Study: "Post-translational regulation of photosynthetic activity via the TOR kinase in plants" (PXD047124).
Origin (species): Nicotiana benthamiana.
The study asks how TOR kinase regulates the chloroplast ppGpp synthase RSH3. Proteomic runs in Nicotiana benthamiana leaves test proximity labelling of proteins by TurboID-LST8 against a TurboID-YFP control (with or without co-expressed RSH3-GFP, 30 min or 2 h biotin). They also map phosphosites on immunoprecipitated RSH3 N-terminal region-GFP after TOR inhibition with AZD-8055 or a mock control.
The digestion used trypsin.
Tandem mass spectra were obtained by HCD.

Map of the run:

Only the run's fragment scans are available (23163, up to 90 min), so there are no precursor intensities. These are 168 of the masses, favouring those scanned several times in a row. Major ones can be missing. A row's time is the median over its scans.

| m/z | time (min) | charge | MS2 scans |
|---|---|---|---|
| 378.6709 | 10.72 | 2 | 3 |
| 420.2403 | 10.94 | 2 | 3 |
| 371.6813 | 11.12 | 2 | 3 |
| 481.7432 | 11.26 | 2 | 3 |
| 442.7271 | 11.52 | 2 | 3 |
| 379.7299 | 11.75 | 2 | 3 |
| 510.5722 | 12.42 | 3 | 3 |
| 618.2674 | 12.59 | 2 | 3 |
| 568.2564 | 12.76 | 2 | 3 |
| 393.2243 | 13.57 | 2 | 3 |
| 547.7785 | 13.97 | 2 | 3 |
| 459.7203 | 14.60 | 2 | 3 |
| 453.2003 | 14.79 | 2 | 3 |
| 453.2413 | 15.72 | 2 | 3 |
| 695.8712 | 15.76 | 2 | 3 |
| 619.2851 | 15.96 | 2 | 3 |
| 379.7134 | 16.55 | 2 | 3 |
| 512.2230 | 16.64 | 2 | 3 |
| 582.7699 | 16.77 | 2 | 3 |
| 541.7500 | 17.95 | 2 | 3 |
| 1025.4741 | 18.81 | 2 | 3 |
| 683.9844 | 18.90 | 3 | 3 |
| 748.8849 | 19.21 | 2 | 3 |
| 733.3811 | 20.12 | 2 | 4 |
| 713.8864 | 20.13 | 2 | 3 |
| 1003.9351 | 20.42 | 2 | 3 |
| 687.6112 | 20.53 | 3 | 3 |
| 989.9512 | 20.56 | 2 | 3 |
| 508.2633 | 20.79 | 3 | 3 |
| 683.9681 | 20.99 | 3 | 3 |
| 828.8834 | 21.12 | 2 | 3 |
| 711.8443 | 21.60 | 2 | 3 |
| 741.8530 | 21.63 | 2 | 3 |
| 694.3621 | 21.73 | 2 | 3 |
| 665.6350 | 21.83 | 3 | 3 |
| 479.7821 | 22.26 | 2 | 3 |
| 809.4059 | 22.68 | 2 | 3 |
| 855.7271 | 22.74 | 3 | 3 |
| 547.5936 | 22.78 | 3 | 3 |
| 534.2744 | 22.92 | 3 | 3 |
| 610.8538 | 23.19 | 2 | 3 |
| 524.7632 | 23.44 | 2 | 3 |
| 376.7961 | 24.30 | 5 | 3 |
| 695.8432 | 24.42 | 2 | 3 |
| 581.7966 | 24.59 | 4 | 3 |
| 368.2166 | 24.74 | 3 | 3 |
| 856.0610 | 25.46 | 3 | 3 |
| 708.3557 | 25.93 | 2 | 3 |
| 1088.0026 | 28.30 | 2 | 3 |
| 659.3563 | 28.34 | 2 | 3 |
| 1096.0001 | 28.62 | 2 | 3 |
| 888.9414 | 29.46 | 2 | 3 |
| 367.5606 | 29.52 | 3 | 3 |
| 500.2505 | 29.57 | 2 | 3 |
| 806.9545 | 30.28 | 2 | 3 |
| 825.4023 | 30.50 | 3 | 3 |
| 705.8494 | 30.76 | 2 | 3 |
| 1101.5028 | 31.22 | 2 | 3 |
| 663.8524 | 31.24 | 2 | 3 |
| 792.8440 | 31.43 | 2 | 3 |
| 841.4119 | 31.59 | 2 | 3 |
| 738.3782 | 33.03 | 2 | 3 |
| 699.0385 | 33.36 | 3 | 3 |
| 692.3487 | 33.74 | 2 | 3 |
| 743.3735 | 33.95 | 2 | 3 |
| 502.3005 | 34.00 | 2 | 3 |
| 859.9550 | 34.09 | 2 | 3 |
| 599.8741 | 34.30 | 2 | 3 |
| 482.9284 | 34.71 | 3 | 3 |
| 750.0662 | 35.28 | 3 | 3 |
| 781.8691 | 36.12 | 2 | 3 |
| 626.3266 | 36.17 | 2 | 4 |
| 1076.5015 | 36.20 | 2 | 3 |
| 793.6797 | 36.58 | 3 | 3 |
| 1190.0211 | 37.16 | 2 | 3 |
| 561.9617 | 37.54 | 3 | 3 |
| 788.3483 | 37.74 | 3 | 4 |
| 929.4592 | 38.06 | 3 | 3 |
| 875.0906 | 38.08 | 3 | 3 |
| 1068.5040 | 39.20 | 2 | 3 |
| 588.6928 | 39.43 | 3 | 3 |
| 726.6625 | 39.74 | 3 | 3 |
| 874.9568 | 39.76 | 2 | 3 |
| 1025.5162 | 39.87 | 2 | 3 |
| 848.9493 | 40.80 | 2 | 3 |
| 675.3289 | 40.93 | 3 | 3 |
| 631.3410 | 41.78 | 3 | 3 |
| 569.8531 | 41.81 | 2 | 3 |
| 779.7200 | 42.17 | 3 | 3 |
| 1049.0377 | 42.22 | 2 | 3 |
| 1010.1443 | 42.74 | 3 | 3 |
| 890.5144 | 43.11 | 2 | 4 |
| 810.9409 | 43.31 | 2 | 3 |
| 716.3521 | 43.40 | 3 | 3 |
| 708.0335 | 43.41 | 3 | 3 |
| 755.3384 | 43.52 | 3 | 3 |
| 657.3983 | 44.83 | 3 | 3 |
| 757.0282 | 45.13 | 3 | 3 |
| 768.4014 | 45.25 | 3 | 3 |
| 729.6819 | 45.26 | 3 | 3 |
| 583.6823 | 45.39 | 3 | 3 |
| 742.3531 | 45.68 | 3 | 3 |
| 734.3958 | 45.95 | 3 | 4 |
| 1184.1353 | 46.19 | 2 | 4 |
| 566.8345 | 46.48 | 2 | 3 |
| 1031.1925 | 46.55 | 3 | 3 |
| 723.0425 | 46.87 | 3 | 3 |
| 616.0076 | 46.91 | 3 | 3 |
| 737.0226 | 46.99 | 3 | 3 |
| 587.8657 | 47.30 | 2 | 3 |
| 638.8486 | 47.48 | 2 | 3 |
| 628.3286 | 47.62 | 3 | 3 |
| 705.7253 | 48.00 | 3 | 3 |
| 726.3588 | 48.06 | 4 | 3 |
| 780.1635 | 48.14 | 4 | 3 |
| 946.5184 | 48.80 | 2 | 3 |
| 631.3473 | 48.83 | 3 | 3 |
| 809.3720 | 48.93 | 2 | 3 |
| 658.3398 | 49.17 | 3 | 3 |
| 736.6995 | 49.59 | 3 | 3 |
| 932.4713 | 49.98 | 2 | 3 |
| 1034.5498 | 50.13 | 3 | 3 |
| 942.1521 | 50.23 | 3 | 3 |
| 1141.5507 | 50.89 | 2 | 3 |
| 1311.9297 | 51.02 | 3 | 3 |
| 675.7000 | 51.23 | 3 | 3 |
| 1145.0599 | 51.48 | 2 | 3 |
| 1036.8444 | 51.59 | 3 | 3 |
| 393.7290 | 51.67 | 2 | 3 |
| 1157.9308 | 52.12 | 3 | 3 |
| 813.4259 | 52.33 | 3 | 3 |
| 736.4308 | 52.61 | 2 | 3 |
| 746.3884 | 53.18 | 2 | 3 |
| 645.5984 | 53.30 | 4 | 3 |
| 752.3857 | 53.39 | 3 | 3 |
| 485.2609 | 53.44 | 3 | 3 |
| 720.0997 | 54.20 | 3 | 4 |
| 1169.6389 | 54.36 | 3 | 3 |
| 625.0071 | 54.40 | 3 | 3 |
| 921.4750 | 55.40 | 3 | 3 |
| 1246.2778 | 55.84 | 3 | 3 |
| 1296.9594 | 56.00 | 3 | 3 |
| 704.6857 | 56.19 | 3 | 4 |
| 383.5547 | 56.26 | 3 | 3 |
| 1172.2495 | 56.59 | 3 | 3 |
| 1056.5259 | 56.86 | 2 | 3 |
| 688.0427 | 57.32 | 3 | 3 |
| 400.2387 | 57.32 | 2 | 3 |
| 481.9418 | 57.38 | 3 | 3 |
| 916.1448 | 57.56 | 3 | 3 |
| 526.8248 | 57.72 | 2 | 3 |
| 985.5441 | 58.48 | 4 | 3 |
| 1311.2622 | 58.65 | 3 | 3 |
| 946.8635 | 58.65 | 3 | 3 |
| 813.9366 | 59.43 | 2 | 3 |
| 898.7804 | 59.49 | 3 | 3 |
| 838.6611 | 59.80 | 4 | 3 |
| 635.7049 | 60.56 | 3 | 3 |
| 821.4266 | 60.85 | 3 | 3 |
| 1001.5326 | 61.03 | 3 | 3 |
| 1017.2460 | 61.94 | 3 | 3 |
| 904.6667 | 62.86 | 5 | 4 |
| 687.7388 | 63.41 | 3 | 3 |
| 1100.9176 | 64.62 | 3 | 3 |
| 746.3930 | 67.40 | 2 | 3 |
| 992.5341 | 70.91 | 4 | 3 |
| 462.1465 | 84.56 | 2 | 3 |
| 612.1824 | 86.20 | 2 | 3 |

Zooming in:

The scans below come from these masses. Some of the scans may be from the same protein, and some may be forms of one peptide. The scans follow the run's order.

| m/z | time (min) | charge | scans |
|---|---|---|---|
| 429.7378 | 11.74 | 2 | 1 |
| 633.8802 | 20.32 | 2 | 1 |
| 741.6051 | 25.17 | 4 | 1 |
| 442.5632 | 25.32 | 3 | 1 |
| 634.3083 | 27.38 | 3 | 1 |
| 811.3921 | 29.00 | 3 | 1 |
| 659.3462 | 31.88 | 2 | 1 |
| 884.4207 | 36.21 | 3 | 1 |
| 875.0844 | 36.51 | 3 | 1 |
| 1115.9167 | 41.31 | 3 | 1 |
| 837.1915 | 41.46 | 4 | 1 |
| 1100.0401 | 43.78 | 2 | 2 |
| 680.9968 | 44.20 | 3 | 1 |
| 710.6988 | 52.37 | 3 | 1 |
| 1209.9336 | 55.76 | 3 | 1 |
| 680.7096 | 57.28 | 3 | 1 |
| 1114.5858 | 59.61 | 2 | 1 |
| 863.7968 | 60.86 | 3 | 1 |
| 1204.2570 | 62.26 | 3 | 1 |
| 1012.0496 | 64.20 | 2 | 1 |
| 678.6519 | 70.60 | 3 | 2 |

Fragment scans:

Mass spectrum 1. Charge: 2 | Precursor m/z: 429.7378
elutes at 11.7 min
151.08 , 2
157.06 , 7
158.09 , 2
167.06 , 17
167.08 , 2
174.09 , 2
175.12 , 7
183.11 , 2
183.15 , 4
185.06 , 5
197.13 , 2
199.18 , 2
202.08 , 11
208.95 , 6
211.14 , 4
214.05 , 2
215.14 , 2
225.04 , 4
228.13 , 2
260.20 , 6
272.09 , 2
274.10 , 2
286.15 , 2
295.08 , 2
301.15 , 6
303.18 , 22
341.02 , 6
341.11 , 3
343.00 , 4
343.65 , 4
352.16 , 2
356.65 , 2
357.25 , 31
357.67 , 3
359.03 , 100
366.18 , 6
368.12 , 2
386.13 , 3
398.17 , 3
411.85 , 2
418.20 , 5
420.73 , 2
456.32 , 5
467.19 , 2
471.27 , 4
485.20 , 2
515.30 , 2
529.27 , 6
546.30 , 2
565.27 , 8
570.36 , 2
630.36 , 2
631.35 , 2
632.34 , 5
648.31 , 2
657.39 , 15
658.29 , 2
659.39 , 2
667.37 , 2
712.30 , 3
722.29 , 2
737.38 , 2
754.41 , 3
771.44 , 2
Labelled peaks: y2 +LK = 260.20; y3 +P = 357.25; y4 +V = 456.32; y5 +N = 570.36; y6 +S = 657.39; y7 +N = 771.44; b2 +SN = 202.08; y7-NH3 = 754.41; b2-NH3 = 185.06; b3-NH3 = 272.09; b4-NH3 = 386.13; b5-NH3 = 485.20; a2 = 174.09; parent-H2O^2 = 420.73; internal SNV = 301.15
Rank 1: SNSNVPLK
Confidence: almost certain, 99%
Protein: Uncharacterized transmembrane protein DDB_G0289901 (LOC104210960, A0A1U7UVL1, Nicotiana sylvestris)

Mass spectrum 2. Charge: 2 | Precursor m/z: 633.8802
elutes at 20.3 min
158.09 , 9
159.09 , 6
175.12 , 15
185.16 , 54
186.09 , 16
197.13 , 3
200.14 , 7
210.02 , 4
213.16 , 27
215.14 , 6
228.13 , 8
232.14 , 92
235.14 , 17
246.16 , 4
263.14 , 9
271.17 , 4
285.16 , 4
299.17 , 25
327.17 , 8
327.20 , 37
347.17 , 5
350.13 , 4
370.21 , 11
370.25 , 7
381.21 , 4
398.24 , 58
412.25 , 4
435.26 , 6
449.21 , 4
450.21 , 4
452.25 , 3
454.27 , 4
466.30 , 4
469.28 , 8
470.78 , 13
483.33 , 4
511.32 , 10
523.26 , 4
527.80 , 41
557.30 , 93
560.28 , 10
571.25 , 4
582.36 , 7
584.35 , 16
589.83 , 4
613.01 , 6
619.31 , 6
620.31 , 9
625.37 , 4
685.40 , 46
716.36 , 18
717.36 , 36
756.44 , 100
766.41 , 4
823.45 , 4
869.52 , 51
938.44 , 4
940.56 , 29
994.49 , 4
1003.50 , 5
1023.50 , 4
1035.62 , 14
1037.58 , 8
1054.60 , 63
Labelled peaks: y1 +R = 175.12; y2 +G = 232.14; y3 +D = 347.17; y5 +PI = 557.30; y6 +K = 685.40; y7 +A = 756.44; y8 +L = 869.52; y8^2 = 435.26; y9 +A = 940.56; y9^2 = 470.78; y10 +N = 1054.60; y10^2 = 527.80; y11^2 +I = 584.35; b2 +VI = 213.16; b3 +N = 327.20; b4 +A = 398.24; b5 +L = 511.32; b6 +A = 582.36; b10 = 1035.62; y1-NH3 = 158.09; y7-NH3^2 = 370.21; y10-NH3 = 1037.58; b4-NH3 = 381.21; a2 = 185.16; parent-NH3^2 = 625.37; internal NA = 186.09; internal AK = 200.14; internal IN = 228.13; internal INA = 299.17; internal INAL = 412.25; internal KPID = 454.27
Rank 1: VINALAKPIDGR
Confidence: almost certain, 99%
Protein: ATP synthase subunit alpha, chloroplastic (atpA, Q3C1H4, Nicotiana sylvestris)

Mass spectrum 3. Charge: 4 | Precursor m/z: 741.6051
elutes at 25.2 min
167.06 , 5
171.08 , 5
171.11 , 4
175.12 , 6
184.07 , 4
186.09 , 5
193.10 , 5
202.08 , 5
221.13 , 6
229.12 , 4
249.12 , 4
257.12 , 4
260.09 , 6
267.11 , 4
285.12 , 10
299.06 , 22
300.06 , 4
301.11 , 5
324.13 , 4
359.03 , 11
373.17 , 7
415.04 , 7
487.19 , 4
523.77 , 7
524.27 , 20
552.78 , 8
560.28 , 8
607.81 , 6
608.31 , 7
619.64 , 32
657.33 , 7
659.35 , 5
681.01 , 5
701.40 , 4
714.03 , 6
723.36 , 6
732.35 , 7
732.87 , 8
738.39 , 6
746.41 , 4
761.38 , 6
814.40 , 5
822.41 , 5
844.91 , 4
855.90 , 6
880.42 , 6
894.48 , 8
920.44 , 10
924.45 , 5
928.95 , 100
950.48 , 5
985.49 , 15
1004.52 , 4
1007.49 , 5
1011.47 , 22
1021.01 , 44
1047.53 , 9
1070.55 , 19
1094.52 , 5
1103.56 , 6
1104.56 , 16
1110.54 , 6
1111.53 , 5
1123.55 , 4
Labelled peaks: y6 = 746.41; y15^2 = 844.91; y16^2 +A = 880.42; y17^2 +P = 928.95; y17^3 = 619.64; y18^2 +L = 985.49; y18^3 = 657.33; y19^2 +A = 1021.01; y19^3 = 681.01; y20^2 +V = 1070.55; y20^3 = 714.03; b3 +GGS = 202.08; y17-NH3^2 = 920.44; b3-H2O = 184.07; b4-H2O = 285.12; internal AV = 171.11; internal NA = 186.09; internal DNA = 301.11
Rank 1: GGSTGYDNAVALPAGGRGDEEELEKENVK selected as M+1
Confidence: more likely than not, 75%
Other candidates: GGSTGYDN[Deamidated]AVALPAGGRGDEEELEKENVK - less likely, 10%
Deamidation and a 13C precursor both add about 1 Da.
Protein: Oxygen-evolving enhancer protein 1, chloroplastic (psbO4, I0B7J4, Nicotiana benthamiana)

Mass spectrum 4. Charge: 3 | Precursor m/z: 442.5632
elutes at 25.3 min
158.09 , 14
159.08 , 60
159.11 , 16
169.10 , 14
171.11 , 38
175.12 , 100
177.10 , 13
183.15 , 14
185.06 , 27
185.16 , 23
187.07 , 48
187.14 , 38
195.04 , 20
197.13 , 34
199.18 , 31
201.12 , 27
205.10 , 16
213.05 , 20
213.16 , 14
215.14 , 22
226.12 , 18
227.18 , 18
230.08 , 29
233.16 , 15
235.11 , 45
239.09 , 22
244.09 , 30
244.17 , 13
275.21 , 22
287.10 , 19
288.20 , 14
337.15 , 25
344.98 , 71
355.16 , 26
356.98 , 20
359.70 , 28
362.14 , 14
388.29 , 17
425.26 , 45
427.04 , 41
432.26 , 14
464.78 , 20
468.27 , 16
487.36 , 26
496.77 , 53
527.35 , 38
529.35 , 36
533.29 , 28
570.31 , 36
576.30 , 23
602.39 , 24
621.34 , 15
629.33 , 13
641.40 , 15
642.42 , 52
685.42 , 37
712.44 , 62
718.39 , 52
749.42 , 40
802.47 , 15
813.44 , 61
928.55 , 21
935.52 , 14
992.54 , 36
Labelled peaks: y2 +KK = 275.21; y3 +L = 388.29; y4 +V = 487.36; y5 +D = 602.39; y6 +M[Oxidation] = 749.42; y8 +SV = 935.52; y8^2 = 468.27; y9 +G = 992.54; y9^2 = 496.77; y10^2 +F = 570.31; b2 +AD = 187.07; y6-CH4SO = 685.42; y9-CH4SO = 928.55; y9-CH4SO^2 = 464.78; a2 = 159.08; internal VM[Oxidation]D = 362.14
Rank 1: ADFGSVM[Oxidation]DVLKK
Confidence: almost certain, 99%
Protein: threonine synthase (LOC104233411, A0A1U7X2P5, Nicotiana sylvestris)

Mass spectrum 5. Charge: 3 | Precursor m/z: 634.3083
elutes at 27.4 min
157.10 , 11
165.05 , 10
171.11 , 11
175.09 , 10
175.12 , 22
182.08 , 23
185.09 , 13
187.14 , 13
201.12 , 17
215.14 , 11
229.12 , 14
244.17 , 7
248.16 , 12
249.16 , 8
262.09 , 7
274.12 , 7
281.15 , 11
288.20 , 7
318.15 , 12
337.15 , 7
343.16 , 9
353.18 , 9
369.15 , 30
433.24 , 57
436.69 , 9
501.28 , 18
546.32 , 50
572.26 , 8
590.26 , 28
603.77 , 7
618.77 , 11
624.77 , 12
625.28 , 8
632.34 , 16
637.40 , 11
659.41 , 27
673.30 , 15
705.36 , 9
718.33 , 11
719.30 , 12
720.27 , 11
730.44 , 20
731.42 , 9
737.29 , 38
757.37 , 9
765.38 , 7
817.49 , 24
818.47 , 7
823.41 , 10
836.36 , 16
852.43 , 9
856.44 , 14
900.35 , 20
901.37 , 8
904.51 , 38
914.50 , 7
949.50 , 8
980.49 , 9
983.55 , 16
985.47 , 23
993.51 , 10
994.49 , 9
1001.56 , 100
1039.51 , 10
Labelled peaks: y2 +TK = 248.16; y4 +GQ = 433.24; y5 +L = 546.32; y6 +L = 659.41; y7 +A = 730.44; y9 +SS = 904.51; y10 +P = 1001.56; y10^2 = 501.28; b2 +LG = 171.11; b3 +M[Oxidation] = 318.15; b6 +GTN = 590.26; b7 +M[Oxidation] = 737.29; b8 +Y = 900.35; y10-H2O = 983.55; b7-CH4SO = 673.30; b7-NH3 = 720.27; b8-CH4SO = 836.36; internal PS-CO = 157.10; internal PS = 185.09; internal NM[Oxidation] = 262.09; internal PSSA = 343.16
Rank 1: LGM[Oxidation]GTNM[Oxidation]YPSSALLGQTK
Confidence: almost certain, 99%
Protein: Plasma membrane ATPase (LOC104240200, A0A1U7Y217, Nicotiana sylvestris)

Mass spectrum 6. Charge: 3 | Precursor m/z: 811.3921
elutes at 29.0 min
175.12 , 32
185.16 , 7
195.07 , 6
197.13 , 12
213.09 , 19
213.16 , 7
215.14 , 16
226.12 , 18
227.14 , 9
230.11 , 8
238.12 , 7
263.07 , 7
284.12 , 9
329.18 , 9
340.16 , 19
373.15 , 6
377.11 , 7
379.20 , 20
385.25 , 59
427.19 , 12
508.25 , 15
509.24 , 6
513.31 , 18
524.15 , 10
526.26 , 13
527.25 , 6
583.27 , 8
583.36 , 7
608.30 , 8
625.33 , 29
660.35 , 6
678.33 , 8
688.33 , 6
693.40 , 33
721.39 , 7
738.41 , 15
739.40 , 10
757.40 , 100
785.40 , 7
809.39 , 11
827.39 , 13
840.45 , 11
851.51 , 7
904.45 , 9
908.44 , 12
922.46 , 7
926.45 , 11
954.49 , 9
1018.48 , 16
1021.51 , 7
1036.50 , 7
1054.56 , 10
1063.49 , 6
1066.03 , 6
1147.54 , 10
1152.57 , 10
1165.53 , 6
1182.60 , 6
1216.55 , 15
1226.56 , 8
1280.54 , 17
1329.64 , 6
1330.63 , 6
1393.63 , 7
Labelled peaks: y1 +R = 175.12; y3 +PL = 385.25; y4 +Q = 513.31; y5 +M[Oxidation] = 660.35; y6 +P = 757.40; y6^2 = 379.20; y9 +MNM[Dioxidation] = 1165.53; y9^2 = 583.27; y10 +D = 1280.54; y11 +I = 1393.63; y18^2 = 1066.03; b5 = 527.25; b8 +NSV = 827.39; b9 +V = 926.45; y6-CH4SO = 693.40; b2-H2O = 213.09; b3-H2O = 284.12; b5-H2O = 509.24; b8-H2O = 809.39; b9-H2O = 908.44; b10-H2O = 1021.51; internal VI-CO = 185.16; internal VI = 213.16; internal PQ = 226.12; internal PQN = 340.16; internal PM[Oxidation]Q = 373.15; internal PQNS = 427.19; internal DMNM[Dioxidation] = 524.15; internal PQNSV = 526.26; internal PQNSVV = 625.33
Rank 1: ETAPQNSVVIIDMNM[Dioxidation]PM[Oxidation]QPLR
Confidence: about even, 50%
Other candidates: ETAPQNSVVIIDM[Dioxidation]NMPM[Oxidation]QPLR - about even, 40%
Localization is not certain.
Protein: Clathrin heavy chain (LOC107815448, A0A1S4C6G3, Nicotiana tabacum)

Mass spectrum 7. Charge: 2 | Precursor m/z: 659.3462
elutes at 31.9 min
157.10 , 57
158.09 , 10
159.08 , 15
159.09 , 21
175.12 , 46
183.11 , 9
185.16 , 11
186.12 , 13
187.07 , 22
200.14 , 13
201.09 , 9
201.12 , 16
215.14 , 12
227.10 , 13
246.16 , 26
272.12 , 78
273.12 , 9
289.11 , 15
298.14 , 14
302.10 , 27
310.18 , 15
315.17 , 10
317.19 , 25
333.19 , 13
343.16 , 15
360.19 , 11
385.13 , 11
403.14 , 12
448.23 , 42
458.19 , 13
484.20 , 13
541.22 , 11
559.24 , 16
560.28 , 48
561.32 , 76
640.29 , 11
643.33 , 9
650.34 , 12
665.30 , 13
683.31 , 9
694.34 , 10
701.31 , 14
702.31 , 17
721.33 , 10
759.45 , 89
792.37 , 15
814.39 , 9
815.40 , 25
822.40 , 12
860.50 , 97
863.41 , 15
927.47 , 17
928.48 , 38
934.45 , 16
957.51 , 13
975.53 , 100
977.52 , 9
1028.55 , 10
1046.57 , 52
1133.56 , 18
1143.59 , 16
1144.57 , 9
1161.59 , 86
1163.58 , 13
Labelled peaks: y1 +R = 175.12; y2 +A = 246.16; y3 +A = 317.19; y4 +M = 448.23; y5 +L = 561.32; y7 +VV = 759.45; y8 +T = 860.50; y9 +D = 975.53; y10 +A = 1046.57; y11 +D = 1161.59; b2 +GV = 157.10; b3 +D = 272.12; b4 +A = 343.16; b5 +D = 458.19; b6 +T = 559.24; y1-NH3 = 158.09; y9-H2O = 957.51; y10-H2O = 1028.55; y11-NH3 = 1144.57; b6-H2O = 541.22; b7-H2O = 640.29; a4 = 315.17; parent-H2O^2 = 650.34; internal DA-CO = 159.08; internal TV-H2O = 183.11; internal DA = 187.07; internal TV = 201.12; internal DAD = 302.10; internal DADT = 403.14
Rank 1: GVDADTVVLMAAR
Confidence: almost certain, 99%
Protein: Plasma membrane ATPase (LOC104240200, A0A1U7Y217, Nicotiana sylvestris)

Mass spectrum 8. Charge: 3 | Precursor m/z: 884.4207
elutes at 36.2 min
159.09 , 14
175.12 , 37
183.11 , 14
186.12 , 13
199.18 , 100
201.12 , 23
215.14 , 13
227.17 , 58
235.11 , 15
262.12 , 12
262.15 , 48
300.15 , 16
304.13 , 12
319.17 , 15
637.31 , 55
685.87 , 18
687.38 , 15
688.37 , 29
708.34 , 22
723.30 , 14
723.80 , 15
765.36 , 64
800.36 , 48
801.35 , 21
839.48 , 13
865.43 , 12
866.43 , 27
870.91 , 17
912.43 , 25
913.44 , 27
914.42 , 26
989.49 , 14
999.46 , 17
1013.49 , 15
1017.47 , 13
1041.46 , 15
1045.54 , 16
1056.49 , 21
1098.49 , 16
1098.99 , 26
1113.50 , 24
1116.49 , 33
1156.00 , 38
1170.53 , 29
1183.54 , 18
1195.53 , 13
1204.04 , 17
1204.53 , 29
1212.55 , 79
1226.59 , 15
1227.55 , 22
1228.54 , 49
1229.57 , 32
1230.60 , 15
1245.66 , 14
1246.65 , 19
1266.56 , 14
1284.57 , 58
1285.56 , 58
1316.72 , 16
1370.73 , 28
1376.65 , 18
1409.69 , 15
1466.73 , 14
Labelled peaks: y1 +R = 175.12; y2 +S = 262.15; y6 = 800.36; y7 +N = 914.42; y9 +TT = 1116.49; y10 +L = 1229.57; y11 +F = 1376.65; y17^2 = 1041.46; y18^2 +S[Formyl] = 1098.99; b2 +II = 227.17; b8 = 912.43; b18^2 = 1056.49; b20^2 +YD = 1195.53; y9-H2O = 1098.49; y10-NH3 = 1212.55; y20-H2O^2 = 1204.04; y20-NH3^2 = 1204.53; a2 = 199.18; b8+i = 913.44
Rank 1: IIIDS[Formyl]NNNPEHFLTTNPYYDSR
Confidence: highly likely, 85%
Protein: Clathrin heavy chain (LOC107815448, A0A1S4C6G3, Nicotiana tabacum)

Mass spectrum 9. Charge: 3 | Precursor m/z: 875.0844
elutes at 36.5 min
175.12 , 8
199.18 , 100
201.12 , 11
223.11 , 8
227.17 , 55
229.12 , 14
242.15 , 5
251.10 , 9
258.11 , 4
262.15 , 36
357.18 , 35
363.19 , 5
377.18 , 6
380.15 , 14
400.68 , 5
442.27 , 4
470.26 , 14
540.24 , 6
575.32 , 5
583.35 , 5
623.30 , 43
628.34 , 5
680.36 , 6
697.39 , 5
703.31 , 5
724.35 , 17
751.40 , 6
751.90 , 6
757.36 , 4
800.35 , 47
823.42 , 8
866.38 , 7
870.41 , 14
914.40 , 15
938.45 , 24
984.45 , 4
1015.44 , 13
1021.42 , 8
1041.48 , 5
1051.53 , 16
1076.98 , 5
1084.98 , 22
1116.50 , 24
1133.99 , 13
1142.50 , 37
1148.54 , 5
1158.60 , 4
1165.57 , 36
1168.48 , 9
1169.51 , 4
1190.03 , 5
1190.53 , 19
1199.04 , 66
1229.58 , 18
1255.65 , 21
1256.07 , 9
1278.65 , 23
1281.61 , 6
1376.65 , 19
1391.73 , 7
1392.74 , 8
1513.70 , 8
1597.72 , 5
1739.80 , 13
Against scan 8, this peptide measures about 28.01 Da lighter. Recurring here: that scan's y1, y2, y6, y7, y9, y10, y11 and y17^2. Moved by the same mass, divided by the ion's charge: scan 8's y18^2 to 1084.98.
Labelled peaks: y1 +R = 175.12; y2 +S = 262.15; y3 +D = 377.18; y4 +Y = 540.24; y5 +Y = 703.31; y6 +P = 800.35; y6^2 = 400.68; y7 +N = 914.40; y8 +T = 1015.44; y9 +T = 1116.50; y10 +L = 1229.58; y11 +F = 1376.65; y12 +H = 1513.70; y12^2 = 757.36; y14 +PE = 1739.80; y14^2 = 870.41; y16^2 +NN = 984.45; y17^2 +N = 1041.48; y18^2 +S = 1084.98; y19^2 +D = 1142.50; y20^2 +I = 1199.04; b2 +II = 227.17; y19-NH3^2 = 1133.99; y20-H2O^2 = 1190.03; y20-NH3^2 = 1190.53; a2 = 199.18
Rank 1: IIIDSNNNPEHFLTTNPYYDSR
Confidence: almost certain, 99%
Protein: Clathrin heavy chain (LOC107815448, A0A1S4C6G3, Nicotiana tabacum)
Apparently also in the isolation window: VEQLLNLDVTPYTDK [z=2] - b2 = 229.12; b3 = 357.18; y3 = 363.19; b4 = 470.26; b5 = 583.35; y5 = 623.30; b6 = 697.39; y6 = 724.35; y7 = 823.42; y8 = 938.45; y9 = 1051.53; y10 = 1165.57; y11 = 1278.65; y12 = 1391.73

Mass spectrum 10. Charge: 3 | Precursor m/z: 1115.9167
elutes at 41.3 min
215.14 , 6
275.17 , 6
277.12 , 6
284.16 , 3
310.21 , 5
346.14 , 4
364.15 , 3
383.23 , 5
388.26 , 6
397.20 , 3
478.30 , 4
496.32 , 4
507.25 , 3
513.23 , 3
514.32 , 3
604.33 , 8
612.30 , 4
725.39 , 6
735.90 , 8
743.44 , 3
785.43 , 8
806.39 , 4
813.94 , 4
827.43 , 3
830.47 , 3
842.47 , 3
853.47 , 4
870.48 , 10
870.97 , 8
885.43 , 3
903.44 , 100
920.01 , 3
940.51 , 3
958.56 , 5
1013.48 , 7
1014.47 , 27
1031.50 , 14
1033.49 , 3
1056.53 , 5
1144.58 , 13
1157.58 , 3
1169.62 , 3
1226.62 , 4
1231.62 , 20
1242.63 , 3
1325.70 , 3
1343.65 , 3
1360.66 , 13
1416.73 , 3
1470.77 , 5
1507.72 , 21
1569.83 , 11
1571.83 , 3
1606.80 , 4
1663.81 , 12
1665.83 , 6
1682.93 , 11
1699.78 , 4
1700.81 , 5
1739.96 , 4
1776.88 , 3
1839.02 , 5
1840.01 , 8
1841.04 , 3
Labelled peaks: y3 +GAK = 275.17; y4 +L = 388.26; y6 +TD = 604.33; y8 +SD = 806.39; y9 +P = 903.44; y10 +Q = 1031.50; y11 +I = 1144.58; y12 +S = 1231.62; y13 +E = 1360.66; y14 +F = 1507.72; y15 +V = 1606.80; y16 +G = 1663.81; y17 +I = 1776.88; y27^2 = 1416.73; b2 +IT = 215.14; b5 +LSV = 514.32; b7 +TQ = 743.44; b8 +S = 830.47; b9 +K = 958.56; b14 = 1470.77; b14^2 = 735.90; b15 +V = 1569.83; b15^2 = 785.43; b16 +I = 1682.93; b17 +G = 1739.96; b17^2 = 870.48; b18 +V = 1839.02; b18^2 = 920.01; y9-H2O = 885.43; y10-H2O = 1013.48; y10-NH3 = 1014.47; y10-H2O^2 = 507.25; b3-H2O = 310.21; b5-H2O = 496.32; internal FE = 277.12; internal FES-H2O = 346.14; internal FES = 364.15; internal PQTGEV = 612.30; b18+i = 1840.01
Rank 1: ITLSVTQSKPQTGEVIGVFESIQPSDTDLGAK
Confidence: almost certain, 99%
Protein: a variant or close relative of Oxygen-evolving enhancer protein 1, chloroplastic (psbO4, I0B7J4, Nicotiana benthamiana)

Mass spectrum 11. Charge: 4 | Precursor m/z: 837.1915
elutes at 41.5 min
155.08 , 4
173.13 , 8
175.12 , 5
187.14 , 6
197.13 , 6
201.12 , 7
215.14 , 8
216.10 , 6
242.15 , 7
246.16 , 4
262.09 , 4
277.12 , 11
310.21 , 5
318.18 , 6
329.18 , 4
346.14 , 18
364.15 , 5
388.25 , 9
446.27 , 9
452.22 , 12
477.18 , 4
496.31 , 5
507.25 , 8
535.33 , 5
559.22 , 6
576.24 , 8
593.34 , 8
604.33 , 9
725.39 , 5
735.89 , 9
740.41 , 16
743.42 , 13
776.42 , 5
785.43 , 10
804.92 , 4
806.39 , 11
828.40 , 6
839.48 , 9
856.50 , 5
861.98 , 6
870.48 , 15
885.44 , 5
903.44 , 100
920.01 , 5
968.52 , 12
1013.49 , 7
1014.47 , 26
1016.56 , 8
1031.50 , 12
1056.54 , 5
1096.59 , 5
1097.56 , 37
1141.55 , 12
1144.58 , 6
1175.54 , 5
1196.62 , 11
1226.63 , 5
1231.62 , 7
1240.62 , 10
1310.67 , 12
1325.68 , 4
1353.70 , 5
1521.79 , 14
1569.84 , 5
Same neutral mass as scan 10, at another charge and at about the same time. Recurring here: that scan's b18^2, y4, y6, y8, y9, y10, y11 and y12.
Labelled peaks: y4 = 388.25; y6 +TD = 604.33; y8 +SD = 806.39; y9 +P = 903.44; y9^2 = 452.22; y10 +Q = 1031.50; y11 +I = 1144.58; y12 +S = 1231.62; b2 +IT = 215.14; b7 = 743.42; b14^2 = 735.89; b15 +V = 1569.84; b15^2 = 785.43; b17^2 +IG = 870.48; b18^2 +V = 920.01; y2-NH3 = 201.12; y10-H2O = 1013.49; y10-NH3 = 1014.47; y10-H2O^2 = 507.25; b2-H2O = 197.13; b3-H2O = 310.21; b5-H2O = 496.31; b15-H2O^2 = 776.42; a2 = 187.14; internal QS = 216.10; internal IQ = 242.15; internal FE = 277.12; internal VTQ = 329.18; internal FES-H2O = 346.14; internal FES = 364.15
Rank 1: ITLSVTQSKPQTGEVIGVFESIQPSDTDLGAK
Confidence: highly likely, 90%
Protein: a variant or close relative of Oxygen-evolving enhancer protein 1, chloroplastic (psbO4, I0B7J4, Nicotiana benthamiana)

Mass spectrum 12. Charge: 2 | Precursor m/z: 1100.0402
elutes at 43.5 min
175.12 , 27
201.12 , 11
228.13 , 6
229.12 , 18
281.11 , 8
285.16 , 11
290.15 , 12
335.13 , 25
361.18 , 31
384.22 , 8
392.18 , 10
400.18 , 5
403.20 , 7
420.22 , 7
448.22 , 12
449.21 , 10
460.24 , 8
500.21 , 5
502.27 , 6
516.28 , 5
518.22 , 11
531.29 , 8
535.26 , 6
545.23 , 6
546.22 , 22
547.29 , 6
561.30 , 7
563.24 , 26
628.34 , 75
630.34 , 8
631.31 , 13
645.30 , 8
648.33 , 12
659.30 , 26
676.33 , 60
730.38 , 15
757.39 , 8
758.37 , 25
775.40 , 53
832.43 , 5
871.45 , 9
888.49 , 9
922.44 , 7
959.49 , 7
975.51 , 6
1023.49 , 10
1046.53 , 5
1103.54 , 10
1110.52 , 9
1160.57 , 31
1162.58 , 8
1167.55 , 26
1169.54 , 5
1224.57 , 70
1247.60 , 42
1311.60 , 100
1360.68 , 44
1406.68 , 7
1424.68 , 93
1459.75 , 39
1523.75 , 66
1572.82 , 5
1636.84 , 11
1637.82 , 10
Labelled peaks: y1 +R = 175.12; y2 +D = 290.15; y3 +A = 361.18; y5 +GI = 531.29; y6 +P = 628.34; y8 +MY = 922.44; y9 +T = 1023.49; y10 +S = 1110.52; y11 +G = 1167.55; y12 +G = 1224.57; y13 +S = 1311.60; y14 +L = 1424.68; y15 +V = 1523.75; y16 +I = 1636.84; b2 +DL = 229.12; b3 +Y = 392.18; b4 +G = 449.21; b5 +N = 563.24; b6 +I = 676.33; b7 +V = 775.40; b8 +L = 888.49; b9 +S = 975.51; y14-H2O = 1406.68; b5-H2O = 545.23; b5-NH3 = 546.22; b6-NH3 = 659.30; b7-H2O = 757.39; b7-NH3 = 758.37; b8-NH3 = 871.45; a2 = 201.12; a6 = 648.33; internal NI = 228.13; internal GNI = 285.16; internal YGN = 335.13; internal GNIV = 384.22; internal LYGN = 448.22
Rank 1: DLYGNIVLSGGSTMYPGIADR
Confidence: more likely than not, 80%
Other candidates: DLYGNIVLSGGSTM[Oxidation]FPGIADR - less likely, 10%
The evidence is split between these peptides.

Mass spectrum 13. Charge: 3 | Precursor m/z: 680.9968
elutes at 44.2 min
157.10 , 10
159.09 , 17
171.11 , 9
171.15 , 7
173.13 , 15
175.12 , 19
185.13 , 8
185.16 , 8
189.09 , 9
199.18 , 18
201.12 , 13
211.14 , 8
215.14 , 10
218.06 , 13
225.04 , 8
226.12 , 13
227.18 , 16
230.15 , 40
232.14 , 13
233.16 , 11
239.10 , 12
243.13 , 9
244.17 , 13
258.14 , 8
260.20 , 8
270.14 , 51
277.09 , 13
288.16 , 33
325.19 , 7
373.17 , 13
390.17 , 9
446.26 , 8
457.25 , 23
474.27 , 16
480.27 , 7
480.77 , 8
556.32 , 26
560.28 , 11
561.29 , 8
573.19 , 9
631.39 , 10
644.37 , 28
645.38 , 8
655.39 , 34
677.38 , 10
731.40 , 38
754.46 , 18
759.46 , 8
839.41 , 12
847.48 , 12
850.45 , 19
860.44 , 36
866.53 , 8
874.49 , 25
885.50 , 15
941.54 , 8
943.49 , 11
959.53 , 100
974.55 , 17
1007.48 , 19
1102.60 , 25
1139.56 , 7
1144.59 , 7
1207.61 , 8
Labelled peaks: y1 +R = 175.12; y4 +GLE = 474.27; y6 +GL = 644.37; y7 +S = 731.40; y8 +E = 860.44; y9 +M[Oxidation] = 1007.48; y11 +SL = 1207.61; b2 +GC[Carbamidomethyl] = 218.06; y9-CH4SO = 943.49
Rank 1: GC[Carbamidomethyl]FNELISLM[Oxidation]ESGLGLER
Confidence: about even, 60%
Other candidates: GC[Carbamidomethyl]FNEIISLM[Oxidation]ESGLGLER - less likely, 25%
These differ only by I and L, which have the same mass.
Protein: Clathrin heavy chain (LOC107815448, A0A1S4C6G3, Nicotiana tabacum)

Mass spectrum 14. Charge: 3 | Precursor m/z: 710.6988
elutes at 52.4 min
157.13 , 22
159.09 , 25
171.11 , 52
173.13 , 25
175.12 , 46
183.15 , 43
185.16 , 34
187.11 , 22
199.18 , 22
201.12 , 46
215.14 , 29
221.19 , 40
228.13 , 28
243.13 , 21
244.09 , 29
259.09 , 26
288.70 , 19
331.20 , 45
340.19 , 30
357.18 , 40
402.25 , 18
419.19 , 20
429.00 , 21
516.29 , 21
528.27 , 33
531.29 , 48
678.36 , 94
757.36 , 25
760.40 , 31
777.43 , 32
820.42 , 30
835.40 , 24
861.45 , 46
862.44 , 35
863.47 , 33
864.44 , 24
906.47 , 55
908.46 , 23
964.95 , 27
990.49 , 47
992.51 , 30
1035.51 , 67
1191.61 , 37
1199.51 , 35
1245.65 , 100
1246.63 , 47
Labelled peaks: y1 +R = 175.12; y3 +NL = 402.25; y4 +E = 531.29; y5 +F = 678.36; y6 +V = 777.43; y7 +E = 906.47; y8 +E = 1035.51; y10 +PI = 1245.65; b5 = 528.27; y6-NH3 = 760.40; internal PIE = 340.19; internal LEN = 357.18
Rank 1: EAVDLENIPIEEVFENLR selected as M+1
Confidence: almost certain, 99%
Protein: a variant or close relative of Plasma membrane ATPase (LOC104240200, A0A1U7Y217, Nicotiana sylvestris)

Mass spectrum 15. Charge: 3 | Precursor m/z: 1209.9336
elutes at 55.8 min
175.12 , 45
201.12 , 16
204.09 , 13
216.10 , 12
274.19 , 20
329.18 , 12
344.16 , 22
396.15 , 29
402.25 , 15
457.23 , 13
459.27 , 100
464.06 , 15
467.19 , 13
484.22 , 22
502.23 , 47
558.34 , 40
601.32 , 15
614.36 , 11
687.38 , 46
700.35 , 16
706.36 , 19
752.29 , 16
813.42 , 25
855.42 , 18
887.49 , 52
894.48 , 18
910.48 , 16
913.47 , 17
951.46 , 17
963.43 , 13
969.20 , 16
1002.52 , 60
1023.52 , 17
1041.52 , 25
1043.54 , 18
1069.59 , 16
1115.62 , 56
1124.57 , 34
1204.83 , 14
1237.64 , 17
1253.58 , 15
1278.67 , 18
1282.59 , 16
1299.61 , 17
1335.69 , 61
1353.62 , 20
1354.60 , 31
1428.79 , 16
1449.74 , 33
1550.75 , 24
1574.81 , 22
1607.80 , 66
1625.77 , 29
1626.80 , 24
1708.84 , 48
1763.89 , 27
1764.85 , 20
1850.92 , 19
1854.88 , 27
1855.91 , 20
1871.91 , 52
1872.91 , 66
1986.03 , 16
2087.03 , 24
Labelled peaks: y1 +R = 175.12; y2 +V = 274.19; y3 +Q = 402.25; y4 +G = 459.27; y5 +V = 558.34; y6 +E = 687.38; y8 +SL = 887.49; y9 +D = 1002.52; y10 +L = 1115.62; y11 +Y = 1278.67; y12 +G = 1335.69; y13 +N = 1449.74; y15 +GT = 1607.80; y16 +T = 1708.84; y17 +Y = 1871.91; y19^2 +TI = 1043.54; b2 +QS = 216.10; b3 +Q = 344.16; b5 +SA = 502.23; b8 +PLT = 813.42; b10 +VE = 1041.52; y17-NH3 = 1854.88; b5-H2O = 484.22; b9-H2O = 894.48; b10-H2O = 1023.52; b15-H2O = 1625.77; internal TV = 201.12; y17+i = 1872.91
Rank 1: QSQSAPLTVEEQIMTIYTGTNGYLDSLEVGQVR
Confidence: almost certain, 99%
Protein: ATP synthase subunit alpha, chloroplastic (atpA, Q3C1H4, Nicotiana sylvestris)

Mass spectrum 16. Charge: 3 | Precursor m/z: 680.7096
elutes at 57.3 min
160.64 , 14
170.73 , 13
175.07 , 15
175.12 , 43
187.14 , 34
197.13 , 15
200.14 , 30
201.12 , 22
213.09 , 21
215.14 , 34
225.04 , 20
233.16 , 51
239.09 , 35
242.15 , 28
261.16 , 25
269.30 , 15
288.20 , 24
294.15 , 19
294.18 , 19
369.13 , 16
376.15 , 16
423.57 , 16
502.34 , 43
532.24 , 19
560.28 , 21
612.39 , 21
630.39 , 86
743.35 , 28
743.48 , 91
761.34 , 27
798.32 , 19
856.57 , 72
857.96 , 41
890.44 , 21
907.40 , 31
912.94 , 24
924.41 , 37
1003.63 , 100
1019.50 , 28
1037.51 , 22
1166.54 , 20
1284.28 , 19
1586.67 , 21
Labelled peaks: y1 +R = 175.12; y2 +L = 288.20; y4 +TI = 502.34; y5 +Q = 630.39; y6 +L = 743.48; y7 +L = 856.57; y8 +F = 1003.63; b7 = 761.34; b8 +Y = 924.41; b9 +L = 1037.51; y5-H2O = 612.39; b5-NH3 = 532.24; b8-NH3 = 907.40; b9-H2O = 1019.50; b10-H2O = 1166.54; a2 = 200.14; internal TI-CO = 187.14; internal TI-H2O = 197.13; internal PD = 213.09; internal TI = 215.14; internal LF-CO = 233.16; internal LF = 261.16; internal PDY = 376.15
Rank 1: QVGYTPDYLFLLQTILR
Confidence: almost certain, 99%
Protein: Clathrin heavy chain (LOC107815448, A0A1S4C6G3, Nicotiana tabacum)

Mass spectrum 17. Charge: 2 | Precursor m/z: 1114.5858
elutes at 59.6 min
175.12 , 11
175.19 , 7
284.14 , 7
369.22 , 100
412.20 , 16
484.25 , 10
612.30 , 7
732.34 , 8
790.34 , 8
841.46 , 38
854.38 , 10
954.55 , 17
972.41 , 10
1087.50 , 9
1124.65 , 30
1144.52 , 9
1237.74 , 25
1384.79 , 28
Labelled peaks: y1 +R = 175.12; y3 +PP = 369.22; y4 +D = 484.25; y7 +PLF = 841.46; y8 +L = 954.55; y10 +GL = 1124.65; y11 +I = 1237.74; y12 +F = 1384.79; b9-H2O = 972.41; internal PWQ = 412.20
Rank 1: ESTGGPWQFIGLLPLFDPPR selected as M+1
Confidence: highly likely, 90%
Protein: Plasma membrane ATPase (LOC104240200, A0A1U7Y217, Nicotiana sylvestris)

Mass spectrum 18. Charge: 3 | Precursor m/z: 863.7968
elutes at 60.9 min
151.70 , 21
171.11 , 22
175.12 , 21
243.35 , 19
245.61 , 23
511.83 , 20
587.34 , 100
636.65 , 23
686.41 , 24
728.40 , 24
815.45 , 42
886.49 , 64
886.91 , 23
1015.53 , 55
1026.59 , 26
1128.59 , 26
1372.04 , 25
Labelled peaks: y5 = 587.34; y6 +V = 686.41; y7 +E = 815.45; y8 +A = 886.49; y9 +E = 1015.53
Rank 1: EATLFALASVSEQLLEAEVPEITK selected as M+1
Confidence: about even, 60%
Protein: Uncharacterized protein LOC107808188 isoform X1 (LOC107808188, A0AC58U101, Nicotiana tabacum), if the peptide is right

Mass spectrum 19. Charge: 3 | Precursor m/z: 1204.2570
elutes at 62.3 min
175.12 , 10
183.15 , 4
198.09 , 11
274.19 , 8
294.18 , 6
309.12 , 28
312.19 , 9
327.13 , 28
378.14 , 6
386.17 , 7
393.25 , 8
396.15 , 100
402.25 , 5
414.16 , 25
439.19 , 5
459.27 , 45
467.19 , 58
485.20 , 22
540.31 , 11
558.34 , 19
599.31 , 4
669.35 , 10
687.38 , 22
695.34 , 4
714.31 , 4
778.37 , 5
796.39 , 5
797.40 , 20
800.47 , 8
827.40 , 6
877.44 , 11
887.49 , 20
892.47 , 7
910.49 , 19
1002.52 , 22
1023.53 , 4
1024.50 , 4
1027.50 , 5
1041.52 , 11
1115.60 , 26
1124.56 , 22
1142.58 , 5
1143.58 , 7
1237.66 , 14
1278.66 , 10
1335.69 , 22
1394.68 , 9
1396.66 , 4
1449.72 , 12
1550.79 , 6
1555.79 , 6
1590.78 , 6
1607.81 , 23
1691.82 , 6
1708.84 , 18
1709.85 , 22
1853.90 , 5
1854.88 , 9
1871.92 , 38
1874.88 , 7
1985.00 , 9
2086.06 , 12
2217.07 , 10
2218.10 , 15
Against scan 15, the neutral mass is about 17.03 Da lighter. Recurring here: that scan's y9, y10, y11, y12, y13, y15, y16 and y17. Shifted by that mass: scan 15's b3 to 327.13, b5 to 485.20, b8 to 796.39, b10 to 1024.50.
Labelled peaks: y1 +R = 175.12; y2 +V = 274.19; y3 +Q = 402.25; y4 +G = 459.27; y5 +V = 558.34; y6 +E = 687.38; y7 +L = 800.47; y8 +S = 887.49; y9 +D = 1002.52; y10 +L = 1115.60; y11 +Y = 1278.66; y12 +G = 1335.69; y13 +N = 1449.72; y14 +T = 1550.79; y15 +G = 1607.81; y16 +T = 1708.84; y17 +Y = 1871.92; y18 +I = 1985.00; y19 +T = 2086.06; y20 +M = 2217.07; b3 +[Gln->pyro-Glu]-QSQ = 327.13; b4 +S = 414.16; b5 +A = 485.20; b7 +PL = 695.34; b8 +T = 796.39; b10 +VE = 1024.50; b13 +EQI = 1394.68; y15-NH3 = 1590.78; y16-NH3 = 1691.82; y17-H2O = 1853.90; y17-NH3 = 1854.88; b3-H2O = 309.12; b4-H2O = 396.15; b5-H2O = 467.19; b8-H2O = 778.37; b9-H2O = 877.44; a4 = 386.17; internal PLT-H2O = 294.18; internal PLT = 312.19; internal PLTVE = 540.31; internal PLTVEE = 669.35; y16+i = 1709.85
Rank 1: [Gln->pyro-Glu]-QSQSAPLTVEEQIMTIYTGTNGYLDSLEVGQVR
Confidence: almost certain, 99%
Protein: ATP synthase subunit alpha, chloroplastic (atpA, Q3C1H4, Nicotiana sylvestris)

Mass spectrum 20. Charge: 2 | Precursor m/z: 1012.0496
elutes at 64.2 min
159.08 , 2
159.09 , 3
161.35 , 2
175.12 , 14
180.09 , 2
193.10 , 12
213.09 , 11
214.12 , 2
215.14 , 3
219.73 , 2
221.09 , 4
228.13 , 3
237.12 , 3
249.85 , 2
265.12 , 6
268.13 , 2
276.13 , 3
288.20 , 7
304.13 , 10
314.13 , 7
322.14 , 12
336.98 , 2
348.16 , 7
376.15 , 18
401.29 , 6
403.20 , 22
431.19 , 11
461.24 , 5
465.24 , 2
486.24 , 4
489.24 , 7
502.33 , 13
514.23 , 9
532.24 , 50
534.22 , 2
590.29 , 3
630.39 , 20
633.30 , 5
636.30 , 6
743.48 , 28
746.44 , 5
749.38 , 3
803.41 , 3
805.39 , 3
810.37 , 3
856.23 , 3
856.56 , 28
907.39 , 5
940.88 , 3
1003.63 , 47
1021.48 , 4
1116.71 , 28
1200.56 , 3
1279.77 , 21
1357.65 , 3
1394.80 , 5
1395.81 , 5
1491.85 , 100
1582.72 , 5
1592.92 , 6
Compared with scan 16, the neutral mass is about 17.02 Da lighter. The peaks in common include scan 16's y1, y2, y4, y5, y6, y7 and y8. Shifted by that mass: that scan's b8 to 907.39.
Labelled peaks: y1 +R = 175.12; y2 +L = 288.20; y3 +I = 401.29; y4 +T = 502.33; y5 +Q = 630.39; y6 +L = 743.48; y7 +L = 856.56; y8 +F = 1003.63; y9 +L = 1116.71; y10 +Y = 1279.77; y11 +D = 1394.80; y12 +P = 1491.85; y12^2 = 746.44; y13 +T = 1592.92; b3 +[Gln->pyro-Glu]-QVG = 268.13; b4 +Y = 431.19; b5 +T = 532.24; b8 +PDY = 907.39; b2-H2O = 193.10; b5-H2O = 514.23; a4 = 403.20; internal PD = 213.09; internal TI = 215.14; internal GY = 221.09; internal YT-CO = 237.12; internal YT = 265.12; internal GYT-H2O = 304.13; internal TPD = 314.13; internal GYT = 322.14; internal PDY = 376.15; internal PDYL = 489.24; internal PDYLF = 636.30; internal PDYLFL = 749.38; y11+i = 1395.81
Rank 1: [Gln->pyro-Glu]-QVGYTPDYLFLLQTILR
Confidence: almost certain, 99%
Protein: Clathrin heavy chain (LOC107815448, A0A1S4C6G3, Nicotiana tabacum)

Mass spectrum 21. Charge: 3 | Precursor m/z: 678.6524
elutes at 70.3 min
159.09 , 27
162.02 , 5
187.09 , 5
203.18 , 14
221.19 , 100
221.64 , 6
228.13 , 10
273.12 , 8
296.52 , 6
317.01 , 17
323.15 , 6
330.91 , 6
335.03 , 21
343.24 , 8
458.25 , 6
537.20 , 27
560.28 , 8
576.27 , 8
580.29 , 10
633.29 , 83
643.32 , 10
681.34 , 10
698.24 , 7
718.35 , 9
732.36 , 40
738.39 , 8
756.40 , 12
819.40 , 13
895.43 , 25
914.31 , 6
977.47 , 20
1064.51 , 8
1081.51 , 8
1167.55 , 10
Labelled peaks: none
Rank 1: unknown

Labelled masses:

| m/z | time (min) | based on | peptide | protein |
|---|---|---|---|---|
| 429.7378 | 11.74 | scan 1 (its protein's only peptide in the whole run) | SNSNVPLK | Uncharacterized transmembrane protein DDB_G0289901 (A0A1U7UVL1) (rests on one peptide) |
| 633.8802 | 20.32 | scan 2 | VINALAKPIDGR | atpA |
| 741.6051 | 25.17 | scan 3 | GGSTGYDNAVALPAGGRGDEEELEKENVK selected as M+1 (uncertain) | psbO4 |
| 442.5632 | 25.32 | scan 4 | ADFGSVM[Oxidation]DVLKK | threonine synthase (A0A1U7X2P5) |
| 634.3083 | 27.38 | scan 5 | LGM[Oxidation]GTNM[Oxidation]YPSSALLGQTK | Plasma membrane ATPase (A0A1U7Y217) |
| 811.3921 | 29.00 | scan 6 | ETAPQNSVVIIDMNM[Dioxidation]PM[Oxidation]QPLR (site uncertain) | Clathrin heavy chain (A0A1S4C6G3) |
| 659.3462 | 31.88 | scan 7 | GVDADTVVLMAAR | Plasma membrane ATPase (A0A1U7Y217) |
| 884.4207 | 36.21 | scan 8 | IIIDS[Formyl]NNNPEHFLTTNPYYDSR | Clathrin heavy chain (A0A1S4C6G3) |
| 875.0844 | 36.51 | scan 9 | IIIDSNNNPEHFLTTNPYYDSR | Clathrin heavy chain (A0A1S4C6G3) |
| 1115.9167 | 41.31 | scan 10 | ITLSVTQSKPQTGEVIGVFESIQPSDTDLGAK | a variant or close relative of psbO4 |
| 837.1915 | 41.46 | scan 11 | ITLSVTQSKPQTGEVIGVFESIQPSDTDLGAK | a variant or close relative of psbO4 |
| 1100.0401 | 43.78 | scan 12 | DLYGNIVLSGGSTMYPGIADR (uncertain) | - |
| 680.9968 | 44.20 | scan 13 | GC[Carbamidomethyl]FNELISLM[Oxidation]ESGLGLER (I or L uncertain) | Clathrin heavy chain (A0A1S4C6G3) |
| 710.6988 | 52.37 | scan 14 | EAVDLENIPIEEVFENLR selected as M+1 | a variant or close relative of Plasma membrane ATPase (A0A1U7Y217) |
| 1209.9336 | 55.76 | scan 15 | QSQSAPLTVEEQIMTIYTGTNGYLDSLEVGQVR | atpA |
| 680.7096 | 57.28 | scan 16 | QVGYTPDYLFLLQTILR | Clathrin heavy chain (A0A1S4C6G3) |
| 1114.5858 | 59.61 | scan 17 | ESTGGPWQFIGLLPLFDPPR selected as M+1 | Plasma membrane ATPase (A0A1U7Y217) |
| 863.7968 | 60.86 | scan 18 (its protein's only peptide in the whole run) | EATLFALASVSEQLLEAEVPEITK selected as M+1 (uncertain) | Uncharacterized protein LOC107808188 isoform X1 (A0AC58U101), if the peptide is right (rests on one peptide) |
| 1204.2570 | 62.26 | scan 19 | [Gln->pyro-Glu]-QSQSAPLTVEEQIMTIYTGTNGYLDSLEVGQVR | atpA |
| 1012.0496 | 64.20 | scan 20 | [Gln->pyro-Glu]-QVGYTPDYLFLLQTILR | Clathrin heavy chain (A0A1S4C6G3) |
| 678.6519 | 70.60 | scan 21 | unknown | - |

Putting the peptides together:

- Scans 2, 15 and 19: 2 peptides of ATP synthase subunit alpha, chloroplastic (atpA, Q3C1H4, Nicotiana sylvestris). These scans cover residues 108-119 and 423-455 of its 507 residues.
- Scans 3, 10 and 11: 2 peptides of Oxygen-evolving enhancer protein 1, chloroplastic (psbO4, I0B7J4, Nicotiana benthamiana) or of its close relatives.
- Scans 5, 7, 14 and 17: 4 peptides of Plasma membrane ATPase (LOC104240200, A0A1U7Y217, Nicotiana sylvestris) or of its close relatives.
- Scans 6, 8, 9, 13, 16 and 20: 4 peptides of Clathrin heavy chain (LOC107815448, A0A1S4C6G3, Nicotiana tabacum). These scans cover residues 43-63, 520-536, 896-917 and 1308-1325 of its 1702 residues.